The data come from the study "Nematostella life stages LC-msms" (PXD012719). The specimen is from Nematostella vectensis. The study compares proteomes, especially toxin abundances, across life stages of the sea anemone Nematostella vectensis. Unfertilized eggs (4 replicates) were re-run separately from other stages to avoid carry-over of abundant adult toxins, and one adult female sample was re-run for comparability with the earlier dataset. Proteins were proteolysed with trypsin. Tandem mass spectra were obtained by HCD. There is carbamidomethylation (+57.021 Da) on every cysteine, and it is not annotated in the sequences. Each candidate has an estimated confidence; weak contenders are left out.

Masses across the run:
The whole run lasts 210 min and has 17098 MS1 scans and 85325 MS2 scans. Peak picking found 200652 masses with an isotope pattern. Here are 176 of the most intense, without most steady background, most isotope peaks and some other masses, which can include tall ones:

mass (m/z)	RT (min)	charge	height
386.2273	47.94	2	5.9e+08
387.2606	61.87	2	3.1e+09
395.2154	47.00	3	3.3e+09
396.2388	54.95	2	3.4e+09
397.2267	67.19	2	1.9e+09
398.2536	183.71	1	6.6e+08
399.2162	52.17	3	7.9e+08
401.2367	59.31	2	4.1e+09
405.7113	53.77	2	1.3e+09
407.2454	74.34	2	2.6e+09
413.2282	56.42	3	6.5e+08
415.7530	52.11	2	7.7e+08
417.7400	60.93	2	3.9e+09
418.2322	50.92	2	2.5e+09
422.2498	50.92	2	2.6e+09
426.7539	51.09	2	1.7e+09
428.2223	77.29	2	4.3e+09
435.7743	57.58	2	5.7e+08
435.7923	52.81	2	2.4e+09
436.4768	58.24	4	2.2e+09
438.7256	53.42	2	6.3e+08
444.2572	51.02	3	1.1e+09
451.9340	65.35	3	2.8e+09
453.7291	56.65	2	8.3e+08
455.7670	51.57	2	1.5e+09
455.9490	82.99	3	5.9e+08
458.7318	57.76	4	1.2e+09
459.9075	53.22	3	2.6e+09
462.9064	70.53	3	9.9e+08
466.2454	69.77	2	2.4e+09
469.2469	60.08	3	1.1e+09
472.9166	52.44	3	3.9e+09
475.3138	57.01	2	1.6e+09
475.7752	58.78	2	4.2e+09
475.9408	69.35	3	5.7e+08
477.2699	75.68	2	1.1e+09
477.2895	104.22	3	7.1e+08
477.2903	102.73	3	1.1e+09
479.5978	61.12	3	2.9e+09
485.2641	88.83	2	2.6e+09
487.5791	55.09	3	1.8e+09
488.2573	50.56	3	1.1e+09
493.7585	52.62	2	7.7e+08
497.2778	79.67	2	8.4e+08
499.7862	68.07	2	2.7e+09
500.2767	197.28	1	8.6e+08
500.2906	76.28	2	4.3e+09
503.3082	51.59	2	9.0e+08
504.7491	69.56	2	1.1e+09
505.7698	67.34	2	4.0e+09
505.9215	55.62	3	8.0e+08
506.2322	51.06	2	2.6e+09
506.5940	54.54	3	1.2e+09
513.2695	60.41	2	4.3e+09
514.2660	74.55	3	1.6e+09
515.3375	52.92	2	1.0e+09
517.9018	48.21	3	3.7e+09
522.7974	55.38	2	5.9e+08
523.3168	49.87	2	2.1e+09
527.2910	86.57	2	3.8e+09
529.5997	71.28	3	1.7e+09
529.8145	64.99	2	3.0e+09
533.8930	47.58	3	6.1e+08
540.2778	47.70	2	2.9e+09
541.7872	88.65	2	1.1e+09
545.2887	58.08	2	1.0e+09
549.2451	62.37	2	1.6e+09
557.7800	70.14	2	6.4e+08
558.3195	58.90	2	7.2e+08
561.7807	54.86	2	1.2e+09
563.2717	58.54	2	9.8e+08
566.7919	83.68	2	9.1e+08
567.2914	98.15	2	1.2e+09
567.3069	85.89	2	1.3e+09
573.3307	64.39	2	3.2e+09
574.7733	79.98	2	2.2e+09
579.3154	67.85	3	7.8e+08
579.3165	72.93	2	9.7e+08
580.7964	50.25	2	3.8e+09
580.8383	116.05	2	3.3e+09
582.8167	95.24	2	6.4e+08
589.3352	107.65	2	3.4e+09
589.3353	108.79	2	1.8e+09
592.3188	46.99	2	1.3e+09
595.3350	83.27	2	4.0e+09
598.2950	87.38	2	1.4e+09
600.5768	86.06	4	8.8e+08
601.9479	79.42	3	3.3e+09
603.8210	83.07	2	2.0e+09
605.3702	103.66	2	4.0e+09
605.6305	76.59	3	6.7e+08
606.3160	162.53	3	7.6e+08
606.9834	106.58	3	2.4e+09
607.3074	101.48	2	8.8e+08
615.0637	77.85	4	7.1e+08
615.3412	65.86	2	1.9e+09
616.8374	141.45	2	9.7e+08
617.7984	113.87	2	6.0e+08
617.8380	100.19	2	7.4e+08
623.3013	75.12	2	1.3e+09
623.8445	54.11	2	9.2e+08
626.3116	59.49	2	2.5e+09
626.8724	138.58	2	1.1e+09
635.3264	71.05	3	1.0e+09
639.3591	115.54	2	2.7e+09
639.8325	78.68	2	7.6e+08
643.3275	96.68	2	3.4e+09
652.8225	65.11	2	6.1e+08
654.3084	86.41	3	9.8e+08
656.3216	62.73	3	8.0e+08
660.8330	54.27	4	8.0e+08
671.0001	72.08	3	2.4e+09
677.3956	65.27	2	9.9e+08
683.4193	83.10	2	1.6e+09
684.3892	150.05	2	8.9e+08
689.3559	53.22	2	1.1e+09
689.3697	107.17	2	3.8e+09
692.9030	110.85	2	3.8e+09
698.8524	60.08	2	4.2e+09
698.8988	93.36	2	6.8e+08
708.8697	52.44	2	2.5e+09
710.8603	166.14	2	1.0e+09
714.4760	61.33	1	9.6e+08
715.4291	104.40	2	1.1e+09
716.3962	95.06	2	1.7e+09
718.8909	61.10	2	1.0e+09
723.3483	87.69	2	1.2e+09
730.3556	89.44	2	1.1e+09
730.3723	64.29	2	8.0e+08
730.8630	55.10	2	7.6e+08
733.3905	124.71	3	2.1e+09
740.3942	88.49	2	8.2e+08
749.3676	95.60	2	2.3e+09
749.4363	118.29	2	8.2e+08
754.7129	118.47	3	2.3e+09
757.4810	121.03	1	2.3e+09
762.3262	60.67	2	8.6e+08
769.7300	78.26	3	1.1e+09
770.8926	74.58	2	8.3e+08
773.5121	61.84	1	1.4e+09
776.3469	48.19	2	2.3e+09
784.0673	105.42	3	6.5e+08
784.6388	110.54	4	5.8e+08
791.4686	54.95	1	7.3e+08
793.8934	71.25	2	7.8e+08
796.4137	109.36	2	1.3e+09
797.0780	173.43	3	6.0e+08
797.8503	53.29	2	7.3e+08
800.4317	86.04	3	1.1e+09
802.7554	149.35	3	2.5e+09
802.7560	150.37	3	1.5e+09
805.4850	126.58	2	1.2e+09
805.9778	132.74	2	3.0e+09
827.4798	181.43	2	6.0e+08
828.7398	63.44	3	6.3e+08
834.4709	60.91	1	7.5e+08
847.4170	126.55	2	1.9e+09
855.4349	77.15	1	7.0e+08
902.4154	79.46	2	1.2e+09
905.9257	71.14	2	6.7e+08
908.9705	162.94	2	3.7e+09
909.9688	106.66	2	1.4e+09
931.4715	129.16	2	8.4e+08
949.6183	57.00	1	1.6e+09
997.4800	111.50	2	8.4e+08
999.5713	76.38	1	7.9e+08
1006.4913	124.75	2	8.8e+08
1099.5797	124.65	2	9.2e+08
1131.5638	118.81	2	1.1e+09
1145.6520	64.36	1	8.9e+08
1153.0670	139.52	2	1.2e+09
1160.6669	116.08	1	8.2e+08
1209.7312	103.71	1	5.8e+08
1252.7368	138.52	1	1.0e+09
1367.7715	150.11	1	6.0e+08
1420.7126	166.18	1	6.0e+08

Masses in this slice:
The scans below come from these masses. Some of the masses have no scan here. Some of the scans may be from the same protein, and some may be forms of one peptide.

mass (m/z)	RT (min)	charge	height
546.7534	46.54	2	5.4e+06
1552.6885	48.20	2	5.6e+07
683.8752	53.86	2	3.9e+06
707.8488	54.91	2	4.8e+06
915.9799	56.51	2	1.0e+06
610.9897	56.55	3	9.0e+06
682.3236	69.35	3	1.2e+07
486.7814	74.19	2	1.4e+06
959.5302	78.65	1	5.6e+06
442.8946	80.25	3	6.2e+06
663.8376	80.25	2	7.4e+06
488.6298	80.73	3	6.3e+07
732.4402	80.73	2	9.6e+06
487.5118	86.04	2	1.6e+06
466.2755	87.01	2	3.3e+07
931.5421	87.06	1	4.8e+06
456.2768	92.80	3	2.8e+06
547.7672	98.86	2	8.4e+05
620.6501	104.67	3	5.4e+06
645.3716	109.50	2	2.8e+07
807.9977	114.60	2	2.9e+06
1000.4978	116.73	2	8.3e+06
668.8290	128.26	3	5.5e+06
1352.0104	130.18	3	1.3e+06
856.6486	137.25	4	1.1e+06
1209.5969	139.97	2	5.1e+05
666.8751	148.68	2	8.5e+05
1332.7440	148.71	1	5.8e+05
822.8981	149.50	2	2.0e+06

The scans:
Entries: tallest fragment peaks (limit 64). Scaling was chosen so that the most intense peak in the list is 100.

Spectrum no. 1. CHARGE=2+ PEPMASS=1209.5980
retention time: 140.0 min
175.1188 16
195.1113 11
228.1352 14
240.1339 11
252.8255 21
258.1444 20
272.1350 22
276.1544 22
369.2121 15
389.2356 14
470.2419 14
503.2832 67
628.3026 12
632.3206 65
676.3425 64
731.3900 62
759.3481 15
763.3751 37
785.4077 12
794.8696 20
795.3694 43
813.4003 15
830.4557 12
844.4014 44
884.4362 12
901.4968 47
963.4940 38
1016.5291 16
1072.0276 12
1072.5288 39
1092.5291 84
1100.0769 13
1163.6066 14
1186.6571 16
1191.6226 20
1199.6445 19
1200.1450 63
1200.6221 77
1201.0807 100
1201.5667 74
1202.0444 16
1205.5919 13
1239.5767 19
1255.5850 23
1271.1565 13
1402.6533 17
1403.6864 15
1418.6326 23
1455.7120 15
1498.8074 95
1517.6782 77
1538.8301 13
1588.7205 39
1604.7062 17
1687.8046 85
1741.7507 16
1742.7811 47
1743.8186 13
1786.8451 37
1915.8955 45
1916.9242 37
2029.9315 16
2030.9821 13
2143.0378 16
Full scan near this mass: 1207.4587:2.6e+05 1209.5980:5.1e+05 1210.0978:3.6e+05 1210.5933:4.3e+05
Interpretation: RDQYLSTVEYFDAVVENLEK - 99%
Ion assignments: 276.1544 (y2 +EK); 389.2356 (y3 +L); 503.2832 (y4 +N); 632.3206 (y5 +E); 731.3900 (y6 +V); 830.4557 (y7 +V); 901.4968 (y8 +A); 1016.5291 (y9 +D); 1163.6066 (y10 +F); 1455.7120 (y12 +EY); 272.1350 (b2 +RD); 676.3425 (b5 +QYL); 763.3751 (b6 +S); 963.4940 (b8 +TV); 1092.5291 (b9 +E); 1255.5850 (b10 +Y); 628.3026 (b10^2); 1402.6533 (b11 +F); 1517.6782 (b12 +D); 759.3481 (b12^2); 1588.7205 (b13 +A); 794.8696 (b13^2); 1687.8046 (b14 +V); 844.4014 (b14^2); 1786.8451 (b15 +V); 1915.8955 (b16 +E); 2029.9315 (b17 +N); 2143.0378 (b18 +L); 1072.0276 (b18^2); 258.1444 (y2-H2O); 1201.0807 (p-NH3^2); 228.1352 (int(NL))

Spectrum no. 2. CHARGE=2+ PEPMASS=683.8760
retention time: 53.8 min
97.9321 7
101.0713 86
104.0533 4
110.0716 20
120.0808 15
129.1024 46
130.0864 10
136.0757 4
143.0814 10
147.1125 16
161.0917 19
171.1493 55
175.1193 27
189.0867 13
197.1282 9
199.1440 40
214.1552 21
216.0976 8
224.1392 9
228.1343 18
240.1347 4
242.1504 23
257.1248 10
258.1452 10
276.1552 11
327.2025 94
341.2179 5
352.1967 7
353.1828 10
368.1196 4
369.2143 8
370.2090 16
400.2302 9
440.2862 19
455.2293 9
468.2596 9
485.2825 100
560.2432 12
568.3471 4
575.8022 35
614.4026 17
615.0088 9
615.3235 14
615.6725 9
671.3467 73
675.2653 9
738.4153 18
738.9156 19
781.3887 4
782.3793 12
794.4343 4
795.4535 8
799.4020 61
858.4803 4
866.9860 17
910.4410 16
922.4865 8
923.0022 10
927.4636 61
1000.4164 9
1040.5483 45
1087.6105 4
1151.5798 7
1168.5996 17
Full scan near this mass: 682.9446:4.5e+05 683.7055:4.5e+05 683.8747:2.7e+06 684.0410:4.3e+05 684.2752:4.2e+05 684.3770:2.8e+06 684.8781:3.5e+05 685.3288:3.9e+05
Interpretation: VVQLQQGEPNVR - 99%
Ion assignments: 175.1193 (y1 +R); 485.2825 (y4 +PNV); 671.3467 (y6 +GE); 799.4020 (y7 +Q); 927.4636 (y8 +Q); 1040.5483 (y9 +L); 1168.5996 (y10 +Q); 199.1440 (b2 +VV); 327.2025 (b3 +Q); 440.2862 (b4 +L); 568.3471 (b5 +Q); 468.2596 (y4-NH3); 781.3887 (y7-H2O); 782.3793 (y7-NH3); 910.4410 (y8-NH3); 455.2293 (y8-H2O^2); 1151.5798 (y10-NH3); 575.8022 (y10-H2O^2); 171.1493 (a2); 214.1552 (int(QL-CO)); 228.1343 (int(VQ)); 242.1504 (int(QL)); 257.1248 (int(QQ)); 341.2179 (int(VQL)); 370.2090 (int(QLQ)); 101.0713 (Imm-Q)

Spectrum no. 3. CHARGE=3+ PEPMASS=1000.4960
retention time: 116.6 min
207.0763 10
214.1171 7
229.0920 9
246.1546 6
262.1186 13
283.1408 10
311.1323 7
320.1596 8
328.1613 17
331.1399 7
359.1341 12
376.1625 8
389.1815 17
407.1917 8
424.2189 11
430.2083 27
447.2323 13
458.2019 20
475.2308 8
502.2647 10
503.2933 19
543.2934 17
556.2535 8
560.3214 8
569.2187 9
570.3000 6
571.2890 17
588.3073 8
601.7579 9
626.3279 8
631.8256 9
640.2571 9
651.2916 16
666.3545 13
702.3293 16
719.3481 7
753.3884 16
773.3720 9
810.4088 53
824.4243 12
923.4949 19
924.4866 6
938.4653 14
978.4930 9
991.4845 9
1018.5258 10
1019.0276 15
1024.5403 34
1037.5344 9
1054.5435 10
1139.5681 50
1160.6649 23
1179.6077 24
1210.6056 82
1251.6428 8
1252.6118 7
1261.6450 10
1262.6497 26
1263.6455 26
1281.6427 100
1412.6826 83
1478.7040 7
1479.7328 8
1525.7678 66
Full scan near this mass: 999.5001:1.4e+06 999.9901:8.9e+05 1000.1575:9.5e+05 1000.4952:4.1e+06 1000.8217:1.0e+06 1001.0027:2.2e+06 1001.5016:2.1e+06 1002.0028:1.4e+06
Interpretation: QNLDDAYAAPANFLEIDVVNPETHGVGK via the M+2 peak - 50%
Ion assignments: 824.4243 (y8); 938.4653 (y9 +N); 1037.5344 (y10 +V); 1251.6428 (y12 +DV); 626.3279 (y12^2); 1018.5258 (y19^2); 569.2187 (b5-NH3); 640.2571 (b6-NH3); 1019.0276 (y19^2 M+1)

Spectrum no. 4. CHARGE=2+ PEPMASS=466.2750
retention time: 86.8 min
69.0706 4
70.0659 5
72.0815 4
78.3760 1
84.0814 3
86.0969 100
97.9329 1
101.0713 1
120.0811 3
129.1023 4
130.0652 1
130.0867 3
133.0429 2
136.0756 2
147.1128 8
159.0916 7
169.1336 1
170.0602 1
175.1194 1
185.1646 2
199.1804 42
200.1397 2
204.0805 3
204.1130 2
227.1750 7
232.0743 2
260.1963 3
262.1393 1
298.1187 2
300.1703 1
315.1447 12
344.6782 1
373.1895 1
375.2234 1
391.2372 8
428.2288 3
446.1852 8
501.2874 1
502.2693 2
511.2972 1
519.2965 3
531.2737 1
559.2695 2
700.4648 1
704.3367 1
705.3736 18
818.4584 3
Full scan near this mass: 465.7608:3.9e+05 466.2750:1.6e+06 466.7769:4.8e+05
Interpretation: IIWQMIK - 99%
Ion assignments: 147.1128 (y1 +K); 260.1963 (y2 +I); 391.2372 (y3 +M); 519.2965 (y4 +Q); 705.3736 (y5 +W); 818.4584 (y6 +I); 227.1750 (b2 +II); 129.1023 (y1-H2O); 130.0867 (y1-NH3); 501.2874 (y4-H2O); 502.2693 (y4-NH3); 344.6782 (y5-NH3^2); 199.1804 (a2); 300.1703 (int(IW)); 315.1447 (int(WQ)); 373.1895 (int(QMI)); 428.2288 (int(IWQ)); 446.1852 (int(WQM)); 559.2695 (int(IWQM)); 84.0814 (Imm-K-NH3); 86.0969 (Imm-L/I); 101.0713 (Imm-Q); 159.0916 (Imm-W)

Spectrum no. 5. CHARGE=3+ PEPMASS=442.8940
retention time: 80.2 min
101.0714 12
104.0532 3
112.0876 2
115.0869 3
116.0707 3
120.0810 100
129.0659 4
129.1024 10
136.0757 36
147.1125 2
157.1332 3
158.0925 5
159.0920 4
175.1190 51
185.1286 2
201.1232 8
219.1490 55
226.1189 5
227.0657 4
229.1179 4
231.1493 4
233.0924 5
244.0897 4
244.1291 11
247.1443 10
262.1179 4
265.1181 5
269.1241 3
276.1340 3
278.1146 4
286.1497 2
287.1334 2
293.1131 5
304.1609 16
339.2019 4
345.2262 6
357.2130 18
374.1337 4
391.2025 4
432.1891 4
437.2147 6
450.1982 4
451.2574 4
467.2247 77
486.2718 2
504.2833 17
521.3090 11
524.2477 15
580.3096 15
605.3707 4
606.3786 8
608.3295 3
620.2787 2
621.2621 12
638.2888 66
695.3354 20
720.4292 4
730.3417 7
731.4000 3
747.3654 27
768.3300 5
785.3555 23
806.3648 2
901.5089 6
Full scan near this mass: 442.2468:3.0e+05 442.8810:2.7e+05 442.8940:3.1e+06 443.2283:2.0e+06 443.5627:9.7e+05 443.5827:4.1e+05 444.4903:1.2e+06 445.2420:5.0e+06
Interpretation: KDIFQDIYER - 99%
Ion assignments: 175.1190 (y1 +R); 304.1609 (y2 +E); 467.2247 (y3 +Y); 580.3096 (y4 +I); 695.3354 (y5 +D); 244.1291 (b2 +KD); 357.2130 (b3 +I); 504.2833 (b4 +F); 747.3654 (b6 +QD); 158.0925 (y1-NH3); 286.1497 (y2-H2O); 287.1334 (y2-NH3); 450.1982 (y3-NH3); 806.3648 (y6-NH3); 226.1189 (b2-H2O); 339.2019 (b3-H2O); 486.2718 (b4-H2O); 730.3417 (b6-NH3); 437.2147 (p-NH3^3); 201.1232 (int(DI-CO)); 229.1179 (int(DI)); 265.1181 (int(YE-CO)); 276.1340 (int(FQ)); 293.1131 (int(YE)); 101.0714 (Imm-Q); 112.0876 (Imm-R-NH3); 120.0810 (Imm-F); 136.0757 (Imm-Y)

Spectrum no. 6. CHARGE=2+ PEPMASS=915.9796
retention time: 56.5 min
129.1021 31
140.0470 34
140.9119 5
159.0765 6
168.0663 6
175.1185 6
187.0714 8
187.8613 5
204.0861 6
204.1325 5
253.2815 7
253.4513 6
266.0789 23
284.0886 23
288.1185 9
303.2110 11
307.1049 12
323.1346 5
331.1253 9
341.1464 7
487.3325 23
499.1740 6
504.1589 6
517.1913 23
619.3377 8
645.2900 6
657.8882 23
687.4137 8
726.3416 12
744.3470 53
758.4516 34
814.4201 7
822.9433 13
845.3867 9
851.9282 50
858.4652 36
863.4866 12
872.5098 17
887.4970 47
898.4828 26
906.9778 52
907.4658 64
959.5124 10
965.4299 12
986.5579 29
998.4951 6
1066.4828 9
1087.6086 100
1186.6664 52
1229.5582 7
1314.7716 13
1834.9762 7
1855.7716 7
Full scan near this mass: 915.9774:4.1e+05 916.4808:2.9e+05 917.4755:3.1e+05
Interpretation: DATNDKVTVEAAEAIRK - 99%
Ion assignments: 303.2110 (y2 +RK); 487.3325 (y4 +AI); 687.4137 (y6 +AE); 758.4516 (y7 +A); 887.4970 (y8 +E); 986.5579 (y9 +V); 1087.6086 (y10 +T); 1186.6664 (y11 +V); 1314.7716 (y12 +K); 657.8882 (y12^2); 822.9433 (y15^2 +TND); 858.4652 (y16^2 +A); 187.0714 (b2 +DA); 288.1185 (b3 +T); 517.1913 (b5 +ND); 645.2900 (b6 +K); 744.3470 (b7 +V); 845.3867 (b8 +T); 129.1021 (y1-H2O); 814.4201 (y15-NH3^2); 499.1740 (b5-H2O); 726.3416 (b7-H2O); 159.0765 (a2); 906.9778 (p-H2O^2); 907.4658 (p-NH3^2); 331.1253 (int(TND))

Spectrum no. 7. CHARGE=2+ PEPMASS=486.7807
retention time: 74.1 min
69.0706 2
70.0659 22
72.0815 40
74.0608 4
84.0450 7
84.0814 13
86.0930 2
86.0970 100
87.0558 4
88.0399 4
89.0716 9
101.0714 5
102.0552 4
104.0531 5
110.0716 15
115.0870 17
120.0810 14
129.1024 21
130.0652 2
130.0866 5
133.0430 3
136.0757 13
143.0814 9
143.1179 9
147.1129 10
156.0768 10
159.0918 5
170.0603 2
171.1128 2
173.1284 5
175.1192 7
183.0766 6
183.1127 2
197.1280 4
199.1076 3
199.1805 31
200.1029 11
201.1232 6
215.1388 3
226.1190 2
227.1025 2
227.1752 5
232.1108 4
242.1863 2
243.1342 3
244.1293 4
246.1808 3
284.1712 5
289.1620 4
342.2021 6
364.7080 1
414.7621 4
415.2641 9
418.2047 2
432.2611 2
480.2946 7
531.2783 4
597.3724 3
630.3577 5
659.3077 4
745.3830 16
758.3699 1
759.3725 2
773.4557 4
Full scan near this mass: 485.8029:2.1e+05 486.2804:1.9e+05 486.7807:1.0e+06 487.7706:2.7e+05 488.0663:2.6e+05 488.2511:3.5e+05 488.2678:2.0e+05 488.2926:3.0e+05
Interpretation: LIDVLENR via the M+1 peak - 80%; alternatively AQLEVWVK - 15%
Different peptides fit this precursor.
Ion assignments for the leading candidate: 175.1192 (y1 +R); 289.1620 (y2 +N); 418.2047 (y3 +E); 630.3577 (y5 +VL); 745.3830 (y6 +D); 227.1752 (b2 +LI); 342.2021 (b3 +D); 199.1805 (a2); 215.1388 (int(LE-CO)); 243.1342 (int(LE)); 72.0815 (Imm-V); 84.0450 (Imm-E-H2O); 86.0970 (Imm-L/I); 87.0558 (Imm-N); 88.0399 (Imm-D); 102.0552 (Imm-E)

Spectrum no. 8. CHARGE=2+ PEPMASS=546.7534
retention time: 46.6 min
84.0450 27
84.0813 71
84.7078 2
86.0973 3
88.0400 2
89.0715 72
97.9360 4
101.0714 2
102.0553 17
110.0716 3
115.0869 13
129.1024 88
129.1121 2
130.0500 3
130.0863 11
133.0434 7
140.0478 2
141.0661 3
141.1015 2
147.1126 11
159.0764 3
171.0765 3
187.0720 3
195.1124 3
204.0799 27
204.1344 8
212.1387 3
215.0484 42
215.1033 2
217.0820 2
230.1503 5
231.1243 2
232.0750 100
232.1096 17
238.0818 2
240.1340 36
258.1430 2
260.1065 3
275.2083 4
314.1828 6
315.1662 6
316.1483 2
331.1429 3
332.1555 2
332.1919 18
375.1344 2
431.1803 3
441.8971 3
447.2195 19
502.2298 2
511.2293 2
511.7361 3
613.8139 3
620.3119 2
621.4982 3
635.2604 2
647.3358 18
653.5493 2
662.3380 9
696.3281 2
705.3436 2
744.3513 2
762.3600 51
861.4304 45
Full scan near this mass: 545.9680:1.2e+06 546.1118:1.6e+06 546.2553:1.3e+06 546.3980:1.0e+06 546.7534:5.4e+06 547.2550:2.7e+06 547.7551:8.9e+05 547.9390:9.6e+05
Interpretation: ACVDTVDQGK - 99%
Ion assignments: 147.1126 (y1 +K); 204.1344 (y2 +G); 332.1919 (y3 +Q); 447.2195 (y4 +D); 647.3358 (y6 +TV); 762.3600 (y7 +D); 861.4304 (y8 +V); 511.2293 (y9^2 +C); 232.0750 (b2 +AC); 331.1429 (b3 +V); 129.1024 (y1-H2O); 130.0863 (y1-NH3); 314.1828 (y3-H2O); 315.1662 (y3-NH3); 744.3513 (y7-H2O); 502.2298 (y9-H2O^2); 204.0799 (a2); 316.1483 (int(VDT)); 375.1344 (int(CVD)); 431.1803 (int(DTVD)); 84.0450 (Imm-Q-NH3); 84.0813 (Imm-K-NH3); 88.0400 (Imm-D); 101.0714 (Imm-Q); 133.0434 (Imm-C(cam))

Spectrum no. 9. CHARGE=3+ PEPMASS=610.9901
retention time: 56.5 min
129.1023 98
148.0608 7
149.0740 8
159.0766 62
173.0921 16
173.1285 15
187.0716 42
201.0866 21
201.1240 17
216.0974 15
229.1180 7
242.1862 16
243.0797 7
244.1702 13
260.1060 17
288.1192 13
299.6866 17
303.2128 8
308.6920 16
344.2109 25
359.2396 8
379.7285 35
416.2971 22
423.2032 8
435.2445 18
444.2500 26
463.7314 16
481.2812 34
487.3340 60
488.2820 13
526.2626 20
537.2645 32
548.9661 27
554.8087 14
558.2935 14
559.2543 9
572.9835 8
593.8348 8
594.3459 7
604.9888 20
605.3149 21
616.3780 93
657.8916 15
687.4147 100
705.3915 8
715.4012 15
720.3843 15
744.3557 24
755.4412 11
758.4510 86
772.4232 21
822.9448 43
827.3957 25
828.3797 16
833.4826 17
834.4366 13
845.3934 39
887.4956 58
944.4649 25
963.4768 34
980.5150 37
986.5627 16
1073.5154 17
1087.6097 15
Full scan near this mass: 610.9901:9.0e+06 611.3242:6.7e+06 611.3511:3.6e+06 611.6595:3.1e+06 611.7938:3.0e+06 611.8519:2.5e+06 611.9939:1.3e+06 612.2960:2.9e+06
Same neutral mass as scan 6, at another charge and at about the same time. Recurring here: scan 6's y4, y6, y7, y8, y9, y10, y12^2 and y15^2.
Interpretation: DATNDKVTVEAAEAIRK - 99%
Ion assignments: 303.2128 (y2 +RK); 416.2971 (y3 +I); 487.3340 (y4 +A); 244.1702 (y4^2); 616.3780 (y5 +E); 308.6920 (y5^2); 687.4147 (y6 +A); 344.2109 (y6^2); 758.4510 (y7 +A); 379.7285 (y7^2); 887.4956 (y8 +E); 444.2500 (y8^2); 986.5627 (y9 +V); 1087.6097 (y10 +T); 593.8348 (y11^2 +V); 657.8916 (y12^2 +K); 715.4012 (y13^2 +D); 772.4232 (y14^2 +N); 822.9448 (y15^2 +T); 548.9661 (y15^3); 187.0716 (b2 +DA); 288.1192 (b3 +T); 744.3557 (b7); 845.3934 (b8 +T); 423.2032 (b8^2); 944.4649 (b9 +V); 1073.5154 (b10 +E); 537.2645 (b10^2); 129.1023 (y1-H2O); 299.6866 (y5-H2O^2); 435.2445 (y8-H2O^2); 827.3957 (b8-H2O); 828.3797 (b8-NH3); 463.7314 (b9-H2O^2); 159.0766 (a2); 604.9888 (p-H2O^3); 605.3149 (p-NH3^3); 173.0921 (int(AT)); 173.1285 (int(VT-CO)); 201.0866 (int(EA)); 201.1240 (int(VT)); 216.0974 (int(TN)); 229.1180 (int(VE))

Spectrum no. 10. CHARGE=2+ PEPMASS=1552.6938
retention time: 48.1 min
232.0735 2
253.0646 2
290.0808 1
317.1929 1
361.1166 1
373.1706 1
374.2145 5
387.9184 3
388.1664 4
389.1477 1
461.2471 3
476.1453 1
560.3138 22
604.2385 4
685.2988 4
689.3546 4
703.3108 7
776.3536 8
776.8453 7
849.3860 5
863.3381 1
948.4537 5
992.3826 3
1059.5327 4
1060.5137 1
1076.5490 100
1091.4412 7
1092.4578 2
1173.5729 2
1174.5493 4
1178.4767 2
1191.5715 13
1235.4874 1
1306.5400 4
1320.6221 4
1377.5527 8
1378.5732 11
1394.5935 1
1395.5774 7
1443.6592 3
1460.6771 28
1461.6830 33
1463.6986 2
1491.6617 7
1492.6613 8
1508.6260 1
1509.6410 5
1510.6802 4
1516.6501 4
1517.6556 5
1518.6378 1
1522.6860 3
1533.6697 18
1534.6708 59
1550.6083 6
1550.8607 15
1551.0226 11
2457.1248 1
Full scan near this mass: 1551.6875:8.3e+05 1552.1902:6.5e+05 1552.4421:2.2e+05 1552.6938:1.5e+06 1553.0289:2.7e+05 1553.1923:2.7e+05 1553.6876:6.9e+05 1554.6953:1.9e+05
Interpretation: unidentified

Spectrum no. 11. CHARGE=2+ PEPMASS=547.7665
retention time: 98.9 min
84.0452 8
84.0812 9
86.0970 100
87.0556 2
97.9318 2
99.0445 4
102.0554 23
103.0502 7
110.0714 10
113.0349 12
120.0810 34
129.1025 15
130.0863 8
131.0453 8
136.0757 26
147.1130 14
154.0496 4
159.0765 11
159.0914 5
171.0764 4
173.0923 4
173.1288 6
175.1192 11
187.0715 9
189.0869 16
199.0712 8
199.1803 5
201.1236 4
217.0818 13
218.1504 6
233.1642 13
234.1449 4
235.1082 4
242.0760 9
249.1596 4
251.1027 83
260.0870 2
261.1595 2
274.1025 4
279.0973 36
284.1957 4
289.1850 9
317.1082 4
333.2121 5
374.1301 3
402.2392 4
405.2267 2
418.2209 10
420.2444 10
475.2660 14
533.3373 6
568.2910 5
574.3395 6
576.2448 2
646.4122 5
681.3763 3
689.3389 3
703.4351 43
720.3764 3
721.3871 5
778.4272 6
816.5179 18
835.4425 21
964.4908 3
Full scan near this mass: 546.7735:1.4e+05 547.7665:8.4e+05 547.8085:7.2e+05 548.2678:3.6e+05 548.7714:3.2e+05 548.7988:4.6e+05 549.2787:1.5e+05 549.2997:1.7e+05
Interpretation: (carb)-SEGGFVWAAK - 90%
Ion assignments: 147.1130 (y1 +K); 218.1504 (y2 +A); 289.1850 (y3 +A); 475.2660 (y4 +W); 574.3395 (y5 +V); 778.4272 (y7 +GF); 835.4425 (y8 +G); 418.2209 (y8^2); 964.4908 (y9 +E); 131.0453 (b1 +(carb)-S); 260.0870 (b2 +E); 317.1082 (b3 +G); 374.1301 (b4 +G); 129.1025 (y1-H2O); 130.0863 (y1-NH3); 201.1236 (y2-NH3); 242.0760 (b2-H2O); 103.0502 (a1); 84.0452 (Imm-E-H2O); 84.0812 (Imm-K-NH3); 102.0554 (Imm-E); 120.0810 (Imm-F); 159.0914 (Imm-W)

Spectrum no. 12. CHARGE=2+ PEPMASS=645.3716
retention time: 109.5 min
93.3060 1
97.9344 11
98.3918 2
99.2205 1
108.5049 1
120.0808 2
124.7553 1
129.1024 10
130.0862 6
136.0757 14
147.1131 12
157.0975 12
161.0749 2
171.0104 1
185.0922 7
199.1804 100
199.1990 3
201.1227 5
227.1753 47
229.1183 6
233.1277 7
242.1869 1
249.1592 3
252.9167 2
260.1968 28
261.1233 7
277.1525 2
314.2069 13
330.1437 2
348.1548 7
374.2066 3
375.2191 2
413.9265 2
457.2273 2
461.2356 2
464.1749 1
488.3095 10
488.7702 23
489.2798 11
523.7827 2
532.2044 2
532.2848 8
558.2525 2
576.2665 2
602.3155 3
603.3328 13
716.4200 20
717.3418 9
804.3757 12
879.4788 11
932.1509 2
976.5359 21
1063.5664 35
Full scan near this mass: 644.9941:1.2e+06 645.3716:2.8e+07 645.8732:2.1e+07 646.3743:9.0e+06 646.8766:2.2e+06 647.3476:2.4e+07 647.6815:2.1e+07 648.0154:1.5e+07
Interpretation: LISPYLDLDIK - 99%
Ion assignments: 147.1131 (y1 +K); 260.1968 (y2 +I); 375.2191 (y3 +D); 488.3095 (y4 +L); 603.3328 (y5 +D); 716.4200 (y6 +L); 879.4788 (y7 +Y); 976.5359 (y8 +P); 488.7702 (y8^2); 1063.5664 (y9 +S); 532.2848 (y9^2); 227.1753 (b2 +LI); 314.2069 (b3 +S); 129.1024 (y1-H2O); 130.0862 (y1-NH3); 242.1869 (y2-H2O); 199.1804 (a2); 157.0975 (int(SP-CO)); 185.0922 (int(SP)); 201.1227 (int(IS)); 229.1183 (int(LD)); 233.1277 (int(PY-CO)); 249.1592 (int(YL-CO)); 261.1233 (int(PY)); 277.1525 (int(YL)); 330.1437 (int(SPY-H2O)); 348.1548 (int(SPY)); 374.2066 (int(PYL)); 457.2273 (int(LDLD)); 461.2356 (int(ISPY)); 602.3155 (int(PYLDL)); 717.3418 (int(PYLDLD)); 136.0757 (Imm-Y)

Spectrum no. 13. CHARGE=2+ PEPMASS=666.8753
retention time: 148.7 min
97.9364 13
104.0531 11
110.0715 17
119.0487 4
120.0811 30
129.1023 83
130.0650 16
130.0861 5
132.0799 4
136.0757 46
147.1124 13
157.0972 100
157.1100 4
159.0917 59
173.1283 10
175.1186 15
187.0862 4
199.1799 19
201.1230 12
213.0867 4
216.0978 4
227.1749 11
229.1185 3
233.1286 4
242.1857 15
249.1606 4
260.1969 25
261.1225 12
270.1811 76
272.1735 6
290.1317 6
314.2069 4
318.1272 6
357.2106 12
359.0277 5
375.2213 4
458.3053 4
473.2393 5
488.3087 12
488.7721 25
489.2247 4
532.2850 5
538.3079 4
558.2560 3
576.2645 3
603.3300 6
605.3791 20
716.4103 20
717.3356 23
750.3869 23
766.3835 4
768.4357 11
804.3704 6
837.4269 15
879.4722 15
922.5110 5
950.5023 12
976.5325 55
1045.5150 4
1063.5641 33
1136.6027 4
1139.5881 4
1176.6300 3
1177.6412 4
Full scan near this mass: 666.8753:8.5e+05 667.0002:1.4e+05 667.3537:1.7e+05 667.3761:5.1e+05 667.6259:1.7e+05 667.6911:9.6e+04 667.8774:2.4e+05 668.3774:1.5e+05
Relative to scan 12, the neutral mass is about 43.01 Da heavier. Recurring here: that scan's y4, y5, y6, y7, y8, y8^2, y9 and y9^2. Moved by the same mass: that scan's b2 to 270.1811, b3 to 357.2106.
Interpretation: (carb)-LISPYLDLDIK - 90%
Ion assignments: 147.1124 (y1 +K); 260.1969 (y2 +I); 375.2213 (y3 +D); 488.3087 (y4 +L); 603.3300 (y5 +D); 716.4103 (y6 +L); 879.4722 (y7 +Y); 976.5325 (y8 +P); 488.7721 (y8^2); 1063.5641 (y9 +S); 532.2850 (y9^2); 1176.6300 (y10 +I); 157.0972 (b1 +(carb)-L); 270.1811 (b2 +I); 357.2106 (b3 +S); 130.0861 (y1-NH3); 129.1023 (a1); 242.1857 (a2); 173.1283 (int(IS-CO)); 201.1230 (int(IS)); 229.1185 (int(LD)); 233.1286 (int(PY-CO)); 261.1225 (int(PY)); 136.0757 (Imm-Y); 1177.6412 (y10 M+1)

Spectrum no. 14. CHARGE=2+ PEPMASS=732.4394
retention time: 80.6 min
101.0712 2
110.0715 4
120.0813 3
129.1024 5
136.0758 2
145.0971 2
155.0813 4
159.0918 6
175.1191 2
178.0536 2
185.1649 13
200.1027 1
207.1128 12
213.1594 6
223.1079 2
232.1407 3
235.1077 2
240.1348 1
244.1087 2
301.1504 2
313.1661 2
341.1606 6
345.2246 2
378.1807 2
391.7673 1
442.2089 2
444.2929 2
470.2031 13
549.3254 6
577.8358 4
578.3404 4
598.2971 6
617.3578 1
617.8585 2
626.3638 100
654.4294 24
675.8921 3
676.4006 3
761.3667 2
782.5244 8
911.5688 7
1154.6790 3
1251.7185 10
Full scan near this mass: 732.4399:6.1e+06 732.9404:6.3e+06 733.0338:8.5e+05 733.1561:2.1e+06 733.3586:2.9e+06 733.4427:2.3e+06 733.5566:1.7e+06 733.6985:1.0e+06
Interpretation: LVPGWEKPIVIGR - 99%
Ion assignments: 175.1191 (y1 +R); 232.1407 (y2 +G); 345.2246 (y3 +I); 444.2929 (y4 +V); 654.4294 (y6 +PI); 782.5244 (y7 +K); 391.7673 (y7^2); 911.5688 (y8 +E); 549.3254 (y9^2 +W); 1154.6790 (y10 +G); 577.8358 (y10^2); 1251.7185 (y11 +P); 626.3638 (y11^2); 675.8921 (y12^2 +V); 213.1594 (b2 +LV); 617.3578 (y11-H2O^2); 185.1649 (a2); 155.0813 (int(PG)); 244.1087 (int(GW)); 341.1606 (int(PGW)); 470.2031 (int(PGWE)); 598.2971 (int(PGWEK)); 159.0918 (Imm-W); 578.3404 (y10^2 M+1); 617.8585 (y11-H2O^2 M+1)

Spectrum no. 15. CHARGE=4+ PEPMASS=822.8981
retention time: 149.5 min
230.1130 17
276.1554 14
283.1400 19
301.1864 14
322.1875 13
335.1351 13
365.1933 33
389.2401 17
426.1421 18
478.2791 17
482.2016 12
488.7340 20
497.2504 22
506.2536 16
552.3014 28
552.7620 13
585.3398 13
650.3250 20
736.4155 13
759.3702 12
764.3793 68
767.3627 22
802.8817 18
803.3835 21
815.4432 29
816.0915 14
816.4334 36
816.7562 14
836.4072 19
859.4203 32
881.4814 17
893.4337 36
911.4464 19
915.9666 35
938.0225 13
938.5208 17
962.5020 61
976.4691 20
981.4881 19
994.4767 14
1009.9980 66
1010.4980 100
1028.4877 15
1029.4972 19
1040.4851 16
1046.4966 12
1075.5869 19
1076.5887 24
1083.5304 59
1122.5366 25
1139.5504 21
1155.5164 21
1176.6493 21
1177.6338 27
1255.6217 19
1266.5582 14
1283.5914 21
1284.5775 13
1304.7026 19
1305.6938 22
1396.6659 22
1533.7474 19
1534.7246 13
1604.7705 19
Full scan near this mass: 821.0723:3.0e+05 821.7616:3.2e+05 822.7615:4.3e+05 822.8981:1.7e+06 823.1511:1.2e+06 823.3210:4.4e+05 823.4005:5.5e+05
Interpretation: LNHIGDWGTQFGMLIAHLQDEFPDYLEK via the M+1 peak - 98%
Ion assignments: 276.1554 (y2 +EK); 389.2401 (y3 +L); 552.3014 (y4 +Y); 764.3793 (y6 +PD); 911.4464 (y7 +F); 1040.4851 (y8 +E); 1155.5164 (y9 +D); 1283.5914 (y10 +Q); 1396.6659 (y11 +L); 767.3627 (y12^2 +H); 1604.7705 (y13 +A); 802.8817 (y13^2); 859.4203 (y14^2 +I); 915.9666 (y15^2 +L); 981.4881 (y16^2 +M); 1009.9980 (y17^2 +G); 1083.5304 (y18^2 +F); 365.1933 (b3 +LNH); 478.2791 (b4 +I); 650.3250 (b6 +GD); 836.4072 (b7 +W); 893.4337 (b8 +G); 994.4767 (b9 +T); 1122.5366 (b10 +Q); 1266.5582 (y10-NH3); 976.4691 (b9-H2O); 488.7340 (b9-H2O^2); 552.7620 (b10-H2O^2); 230.1130 (int(TQ)); 322.1875 (int(IAH)); 803.3835 (y13^2 M+1); 1010.4980 (y17^2 M+1)

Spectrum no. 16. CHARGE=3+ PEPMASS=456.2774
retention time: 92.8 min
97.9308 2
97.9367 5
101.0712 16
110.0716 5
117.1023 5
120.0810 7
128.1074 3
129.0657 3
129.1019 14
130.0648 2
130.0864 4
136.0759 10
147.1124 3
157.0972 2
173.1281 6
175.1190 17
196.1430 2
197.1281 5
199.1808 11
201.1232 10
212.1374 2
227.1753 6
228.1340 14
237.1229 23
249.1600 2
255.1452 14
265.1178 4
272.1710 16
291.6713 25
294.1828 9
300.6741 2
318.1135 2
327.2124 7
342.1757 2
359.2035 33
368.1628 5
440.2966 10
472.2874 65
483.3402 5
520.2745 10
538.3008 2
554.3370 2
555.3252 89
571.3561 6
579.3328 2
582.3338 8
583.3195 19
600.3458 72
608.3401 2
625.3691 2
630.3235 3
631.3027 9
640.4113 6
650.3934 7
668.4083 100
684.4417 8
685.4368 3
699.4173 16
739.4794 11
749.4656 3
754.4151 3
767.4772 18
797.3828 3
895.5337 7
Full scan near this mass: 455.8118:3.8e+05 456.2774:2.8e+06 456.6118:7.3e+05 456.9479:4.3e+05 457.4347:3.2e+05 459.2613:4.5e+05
Interpretation: no confident match

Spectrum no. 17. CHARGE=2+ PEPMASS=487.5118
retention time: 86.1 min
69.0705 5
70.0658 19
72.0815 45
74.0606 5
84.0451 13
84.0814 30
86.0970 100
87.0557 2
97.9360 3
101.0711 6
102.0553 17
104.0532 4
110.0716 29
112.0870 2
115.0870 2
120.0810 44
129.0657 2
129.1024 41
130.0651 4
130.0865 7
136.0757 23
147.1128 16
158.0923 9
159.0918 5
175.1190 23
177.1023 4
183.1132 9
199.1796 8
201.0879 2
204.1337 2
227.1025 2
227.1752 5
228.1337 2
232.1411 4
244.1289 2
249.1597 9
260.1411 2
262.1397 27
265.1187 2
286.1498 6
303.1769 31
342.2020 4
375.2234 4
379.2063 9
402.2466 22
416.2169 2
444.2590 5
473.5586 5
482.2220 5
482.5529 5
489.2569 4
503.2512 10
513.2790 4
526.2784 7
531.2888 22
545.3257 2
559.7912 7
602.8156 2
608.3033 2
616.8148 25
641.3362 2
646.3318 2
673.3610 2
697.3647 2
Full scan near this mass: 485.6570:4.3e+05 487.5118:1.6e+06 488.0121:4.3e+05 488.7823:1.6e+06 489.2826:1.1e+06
Interpretation: unassigned

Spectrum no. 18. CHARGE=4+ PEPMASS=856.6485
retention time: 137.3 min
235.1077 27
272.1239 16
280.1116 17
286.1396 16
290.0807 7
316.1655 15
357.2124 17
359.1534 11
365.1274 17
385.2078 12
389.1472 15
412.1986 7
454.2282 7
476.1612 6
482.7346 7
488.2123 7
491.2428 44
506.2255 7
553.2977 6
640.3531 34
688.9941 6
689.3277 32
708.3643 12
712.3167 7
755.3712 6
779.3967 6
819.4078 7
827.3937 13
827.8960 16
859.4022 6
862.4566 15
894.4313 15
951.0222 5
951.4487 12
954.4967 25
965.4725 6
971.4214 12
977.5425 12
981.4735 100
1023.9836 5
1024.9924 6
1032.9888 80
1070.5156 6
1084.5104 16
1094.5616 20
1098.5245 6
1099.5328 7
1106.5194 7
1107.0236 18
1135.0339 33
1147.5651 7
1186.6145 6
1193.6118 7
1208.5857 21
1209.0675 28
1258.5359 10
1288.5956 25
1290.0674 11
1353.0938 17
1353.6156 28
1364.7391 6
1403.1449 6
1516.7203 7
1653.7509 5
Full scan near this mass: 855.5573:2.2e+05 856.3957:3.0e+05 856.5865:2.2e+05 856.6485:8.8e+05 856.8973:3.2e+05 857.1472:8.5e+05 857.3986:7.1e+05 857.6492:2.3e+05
Interpretation: FSVGDIVECFGFPWQHYCVLPEDHQSLR via the M+1 peak - 99%
Ion assignments: 640.3531 (y5); 755.3712 (y6 +D); 981.4735 (y8 +PE); 491.2428 (y8^2); 1094.5616 (y9 +L); 1193.6118 (y10 +V); 1516.7203 (y12 +YC); 827.3937 (y13^2 +H); 1032.9888 (y16^2 +PWQ); 688.9941 (y16^3); 1106.5194 (y17^2 +F); 1135.0339 (y18^2 +G); 1208.5857 (y19^2 +F); 1288.5956 (y20^2 +C); 859.4022 (y20^3); 1353.0938 (y21^2 +E); 235.1077 (b2 +FS); 506.2255 (b5 +VGD); 482.7346 (y8-NH3^2); 1023.9836 (y16-H2O^2); 316.1655 (b3-H2O); 488.2123 (b5-H2O); 272.1239 (int(VGD)); 286.1396 (int(GDI)); 290.0807 (int(EC)); 359.1534 (int(SVGD)); 365.1274 (int(CFG)); 385.2078 (int(VGDI)); 389.1472 (int(VEC)); 412.1986 (int(PWQ)); 712.3167 (int(PWQHY)); 689.3277 (y16^3 M+1); 827.8960 (y13^2 M+1); 1107.0236 (y17^2 M+1)

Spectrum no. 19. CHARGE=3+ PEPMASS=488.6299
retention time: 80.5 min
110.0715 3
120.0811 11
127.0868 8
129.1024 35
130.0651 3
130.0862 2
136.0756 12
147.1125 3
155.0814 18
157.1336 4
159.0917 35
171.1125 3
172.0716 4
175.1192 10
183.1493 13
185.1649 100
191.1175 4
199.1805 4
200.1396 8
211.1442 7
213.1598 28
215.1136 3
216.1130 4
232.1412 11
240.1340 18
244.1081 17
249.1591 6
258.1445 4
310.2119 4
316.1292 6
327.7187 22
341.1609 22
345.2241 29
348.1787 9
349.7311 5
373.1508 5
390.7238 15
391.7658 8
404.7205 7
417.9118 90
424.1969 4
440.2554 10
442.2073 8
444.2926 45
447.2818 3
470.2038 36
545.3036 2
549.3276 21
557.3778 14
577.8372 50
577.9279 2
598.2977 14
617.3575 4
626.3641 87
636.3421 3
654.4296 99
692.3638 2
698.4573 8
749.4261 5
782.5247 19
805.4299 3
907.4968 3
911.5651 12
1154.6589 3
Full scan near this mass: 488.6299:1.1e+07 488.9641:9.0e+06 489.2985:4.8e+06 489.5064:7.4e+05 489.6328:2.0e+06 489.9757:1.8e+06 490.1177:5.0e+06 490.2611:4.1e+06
The same neutral mass as scan 14, at another charge and at about the same time. Shared peaks include that scan's y6, y7, y7^2, y8, y9^2, y10, y10^2 and y11^2.
Interpretation: LVPGWEKPIVIGR - 99%
Ion assignments: 175.1192 (y1 +R); 232.1412 (y2 +G); 345.2241 (y3 +I); 444.2926 (y4 +V); 557.3778 (y5 +I); 654.4296 (y6 +P); 327.7187 (y6^2); 782.5247 (y7 +K); 391.7658 (y7^2); 911.5651 (y8 +E); 549.3276 (y9^2 +W); 1154.6589 (y10 +G); 577.8372 (y10^2); 626.3641 (y11^2 +P); 417.9118 (y11^3); 213.1598 (b2 +LV); 310.2119 (b3 +P); 907.4968 (b8); 215.1136 (y2-NH3); 447.2818 (y8-H2O^2); 617.3575 (y11-H2O^2); 185.1649 (a2); 127.0868 (int(PG-CO)); 155.0814 (int(PG)); 171.1125 (int(IG)); 183.1493 (int(PI-CO)); 211.1442 (int(PI)); 216.1130 (int(GW-CO)); 240.1340 (int(EK-H2O)); 244.1081 (int(GW)); 258.1445 (int(EK)); 316.1292 (int(WE)); 341.1609 (int(PGW)); 373.1508 (int(GWE)); 470.2038 (int(PGWE)); 598.2977 (int(PGWEK)); 159.0917 (Imm-W)

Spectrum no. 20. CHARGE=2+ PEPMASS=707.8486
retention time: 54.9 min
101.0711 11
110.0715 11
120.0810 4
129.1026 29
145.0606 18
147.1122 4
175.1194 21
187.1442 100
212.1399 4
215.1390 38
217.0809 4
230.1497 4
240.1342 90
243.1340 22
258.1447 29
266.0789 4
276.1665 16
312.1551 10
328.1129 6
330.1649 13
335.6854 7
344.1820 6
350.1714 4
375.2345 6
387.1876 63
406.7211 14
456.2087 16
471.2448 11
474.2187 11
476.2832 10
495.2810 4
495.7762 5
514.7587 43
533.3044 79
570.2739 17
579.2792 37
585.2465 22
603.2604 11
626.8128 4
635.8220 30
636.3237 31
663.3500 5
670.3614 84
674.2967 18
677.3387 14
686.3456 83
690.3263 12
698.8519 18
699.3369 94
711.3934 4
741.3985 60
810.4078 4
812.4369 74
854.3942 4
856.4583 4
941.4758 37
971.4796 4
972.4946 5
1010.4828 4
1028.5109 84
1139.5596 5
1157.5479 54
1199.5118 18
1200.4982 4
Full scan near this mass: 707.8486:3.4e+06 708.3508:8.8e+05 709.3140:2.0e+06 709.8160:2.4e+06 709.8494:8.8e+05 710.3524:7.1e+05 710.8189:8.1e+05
Interpretation: (carb)-TIESEAAHGTVTR - 90%
Ion assignments: 175.1194 (y1 +R); 276.1665 (y2 +T); 375.2345 (y3 +V); 476.2832 (y4 +T); 533.3044 (y5 +G); 670.3614 (y6 +H); 335.6854 (y6^2); 741.3985 (y7 +A); 812.4369 (y8 +A); 406.7211 (y8^2); 941.4758 (y9 +E); 471.2448 (y9^2); 1028.5109 (y10 +S); 514.7587 (y10^2); 1157.5479 (y11 +E); 579.2792 (y11^2); 635.8220 (y12^2 +I); 145.0606 (b1 +(carb)-T); 258.1447 (b2 +I); 387.1876 (b3 +E); 474.2187 (b4 +S); 603.2604 (b5 +E); 674.2967 (b6 +A); 570.2739 (b11^2); 626.8128 (y12-H2O^2); 240.1342 (b2-H2O); 456.2087 (b4-H2O); 585.2465 (b5-H2O); 230.1497 (a2); 699.3369 (p-NH3^2); 215.1390 (int(IE-CO)); 217.0809 (int(ES)); 243.1340 (int(IE)); 312.1551 (int(IES-H2O)); 330.1649 (int(IES)); 110.0715 (Imm-H); 636.3237 (y12^2 M+1)

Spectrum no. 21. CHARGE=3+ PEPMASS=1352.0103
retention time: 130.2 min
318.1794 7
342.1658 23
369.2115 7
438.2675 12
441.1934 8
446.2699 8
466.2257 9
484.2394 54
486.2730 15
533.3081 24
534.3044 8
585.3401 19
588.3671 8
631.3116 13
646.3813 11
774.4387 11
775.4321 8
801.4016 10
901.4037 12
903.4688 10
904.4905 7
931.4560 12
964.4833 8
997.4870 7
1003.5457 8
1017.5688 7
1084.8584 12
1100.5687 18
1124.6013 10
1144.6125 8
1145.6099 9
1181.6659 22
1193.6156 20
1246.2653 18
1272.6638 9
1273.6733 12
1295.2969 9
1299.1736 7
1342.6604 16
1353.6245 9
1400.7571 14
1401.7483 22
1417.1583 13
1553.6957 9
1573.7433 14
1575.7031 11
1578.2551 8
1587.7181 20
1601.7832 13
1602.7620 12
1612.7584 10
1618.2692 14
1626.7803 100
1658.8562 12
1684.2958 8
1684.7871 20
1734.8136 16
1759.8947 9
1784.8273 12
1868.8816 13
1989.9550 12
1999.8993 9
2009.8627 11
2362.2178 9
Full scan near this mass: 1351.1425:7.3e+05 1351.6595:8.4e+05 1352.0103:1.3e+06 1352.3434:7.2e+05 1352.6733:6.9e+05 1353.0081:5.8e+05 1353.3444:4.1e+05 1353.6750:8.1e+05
Interpretation: VAFPAVTDPPILVQSTQNDKFGDYQCNSAMGLSQILK via the M+1 peak - 90%
Ion assignments: 588.3671 (y5); 1612.7584 (y14); 1784.8273 (y16 +GD); 1578.2551 (y28^2); 1626.7803 (y29^2 +P); 1684.2958 (y30^2 +D); 1734.8136 (y31^2 +T); 318.1794 (b3 +VAF); 486.2730 (b5 +PA); 585.3401 (b6 +V); 801.4016 (b8 +TD); 1618.2692 (y29-NH3^2); 1573.7433 (b29-H2O^2); 369.2115 (int(PAVT)); 1684.7871 (y30^2 M+1)

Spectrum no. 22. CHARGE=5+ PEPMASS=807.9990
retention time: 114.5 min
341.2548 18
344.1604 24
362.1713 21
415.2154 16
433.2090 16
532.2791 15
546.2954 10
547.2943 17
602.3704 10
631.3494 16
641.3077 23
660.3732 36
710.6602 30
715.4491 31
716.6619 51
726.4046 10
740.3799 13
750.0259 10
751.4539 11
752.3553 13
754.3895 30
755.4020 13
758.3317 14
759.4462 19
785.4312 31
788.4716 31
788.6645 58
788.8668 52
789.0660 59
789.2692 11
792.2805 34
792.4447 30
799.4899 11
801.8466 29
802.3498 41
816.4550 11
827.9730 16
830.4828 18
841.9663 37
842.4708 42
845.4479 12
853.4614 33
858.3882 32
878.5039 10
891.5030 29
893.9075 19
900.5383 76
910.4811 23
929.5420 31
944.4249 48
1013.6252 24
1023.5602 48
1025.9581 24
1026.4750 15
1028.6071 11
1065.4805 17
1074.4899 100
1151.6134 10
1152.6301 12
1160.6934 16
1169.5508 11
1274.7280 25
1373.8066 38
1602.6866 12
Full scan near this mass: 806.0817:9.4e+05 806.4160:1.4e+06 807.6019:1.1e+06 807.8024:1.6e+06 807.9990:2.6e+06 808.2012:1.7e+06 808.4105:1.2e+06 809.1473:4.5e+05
Interpretation: unknown

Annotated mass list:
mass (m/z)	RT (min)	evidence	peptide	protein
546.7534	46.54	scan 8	ACVDTVDQGK	Isocitrate dehydrogenase [NADP] (A7S2F7)
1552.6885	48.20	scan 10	not assigned	-
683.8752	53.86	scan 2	VVQLQQGEPNVR	Arginine--tRNA ligase, cytoplasmic (A7S644)
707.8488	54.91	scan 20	(carb)-TIESEAAHGTVTR	Isocitrate dehydrogenase [NADP] (A7S2F7)
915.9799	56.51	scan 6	DATNDKVTVEAAEAIRK	Isocitrate dehydrogenase [NADP] (A7S2F7)
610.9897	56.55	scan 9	DATNDKVTVEAAEAIRK	Isocitrate dehydrogenase [NADP] (A7S2F7)
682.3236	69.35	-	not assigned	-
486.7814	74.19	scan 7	LIDVLENR via the M+1 peak (uncertain)	-
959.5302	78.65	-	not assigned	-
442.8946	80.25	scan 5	KDIFQDIYER	Isocitrate dehydrogenase [NADP] (A7S2F7)
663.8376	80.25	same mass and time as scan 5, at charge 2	KDIFQDIYER	Isocitrate dehydrogenase [NADP] (A7S2F7)
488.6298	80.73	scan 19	LVPGWEKPIVIGR	Isocitrate dehydrogenase [NADP] (A7S2F7)
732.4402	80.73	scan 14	LVPGWEKPIVIGR	Isocitrate dehydrogenase [NADP] (A7S2F7)
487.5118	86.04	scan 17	not assigned	-
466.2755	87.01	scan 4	IIWQMIK	Isocitrate dehydrogenase [NADP] (A7S2F7)
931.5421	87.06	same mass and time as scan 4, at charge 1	IIWQMIK	Isocitrate dehydrogenase [NADP] (A7S2F7)
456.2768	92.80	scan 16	not assigned	-
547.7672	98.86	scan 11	(carb)-SEGGFVWAAK	Isocitrate dehydrogenase [NADP] (A7S2F7)
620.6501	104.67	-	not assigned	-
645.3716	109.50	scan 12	LISPYLDLDIK	Isocitrate dehydrogenase [NADP] (A7S2F7)
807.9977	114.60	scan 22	not assigned	-
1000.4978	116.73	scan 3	QNLDDAYAAPANFLEIDVVNPETHGVGK via the M+2 peak (uncertain)	Sorting nexin-3 (A7SD93), if the peptide is right
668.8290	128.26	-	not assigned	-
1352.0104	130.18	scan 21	VAFPAVTDPPILVQSTQNDKFGDYQCNSAMGLSQILK via the M+1 peak	Arginine--tRNA ligase, cytoplasmic (A7S644)
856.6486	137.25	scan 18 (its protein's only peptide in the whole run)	FSVGDIVECFGFPWQHYCVLPEDHQSLR via the M+1 peak	15-oxoprostaglandin 13-reductase (A7S3A7) (rests on one peptide)
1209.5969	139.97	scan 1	RDQYLSTVEYFDAVVENLEK	Isocitrate dehydrogenase [NADP] (A7S2F7)
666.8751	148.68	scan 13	(carb)-LISPYLDLDIK	Isocitrate dehydrogenase [NADP] (A7S2F7)
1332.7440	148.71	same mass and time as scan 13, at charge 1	(carb)-LISPYLDLDIK	Isocitrate dehydrogenase [NADP] (A7S2F7)
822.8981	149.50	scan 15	LNHIGDWGTQFGMLIAHLQDEFPDYLEK via the M+1 peak	Arginine--tRNA ligase, cytoplasmic (A7S644)

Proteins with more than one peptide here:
- Scans 1, 4, 5, 6, 8, 9, 11, 12, 13, 14, 19 and 20: 9 peptides of Isocitrate dehydrogenase [NADP] (NEMVEDRAFT_v1g205753, A7S2F7). These scans cover residues 4-10, 13-23, 33-49, 103-115, 206-215, 243-252, 284-296, 344-353 and 370-389 of its 392 residues.
- Scans 2, 15 and 21: 3 peptides of Arginine--tRNA ligase, cytoplasmic (NEMVEDRAFT_v1g229489, A7S644). These scans cover residues 18-54, 163-190 and 222-233 of its 588 residues.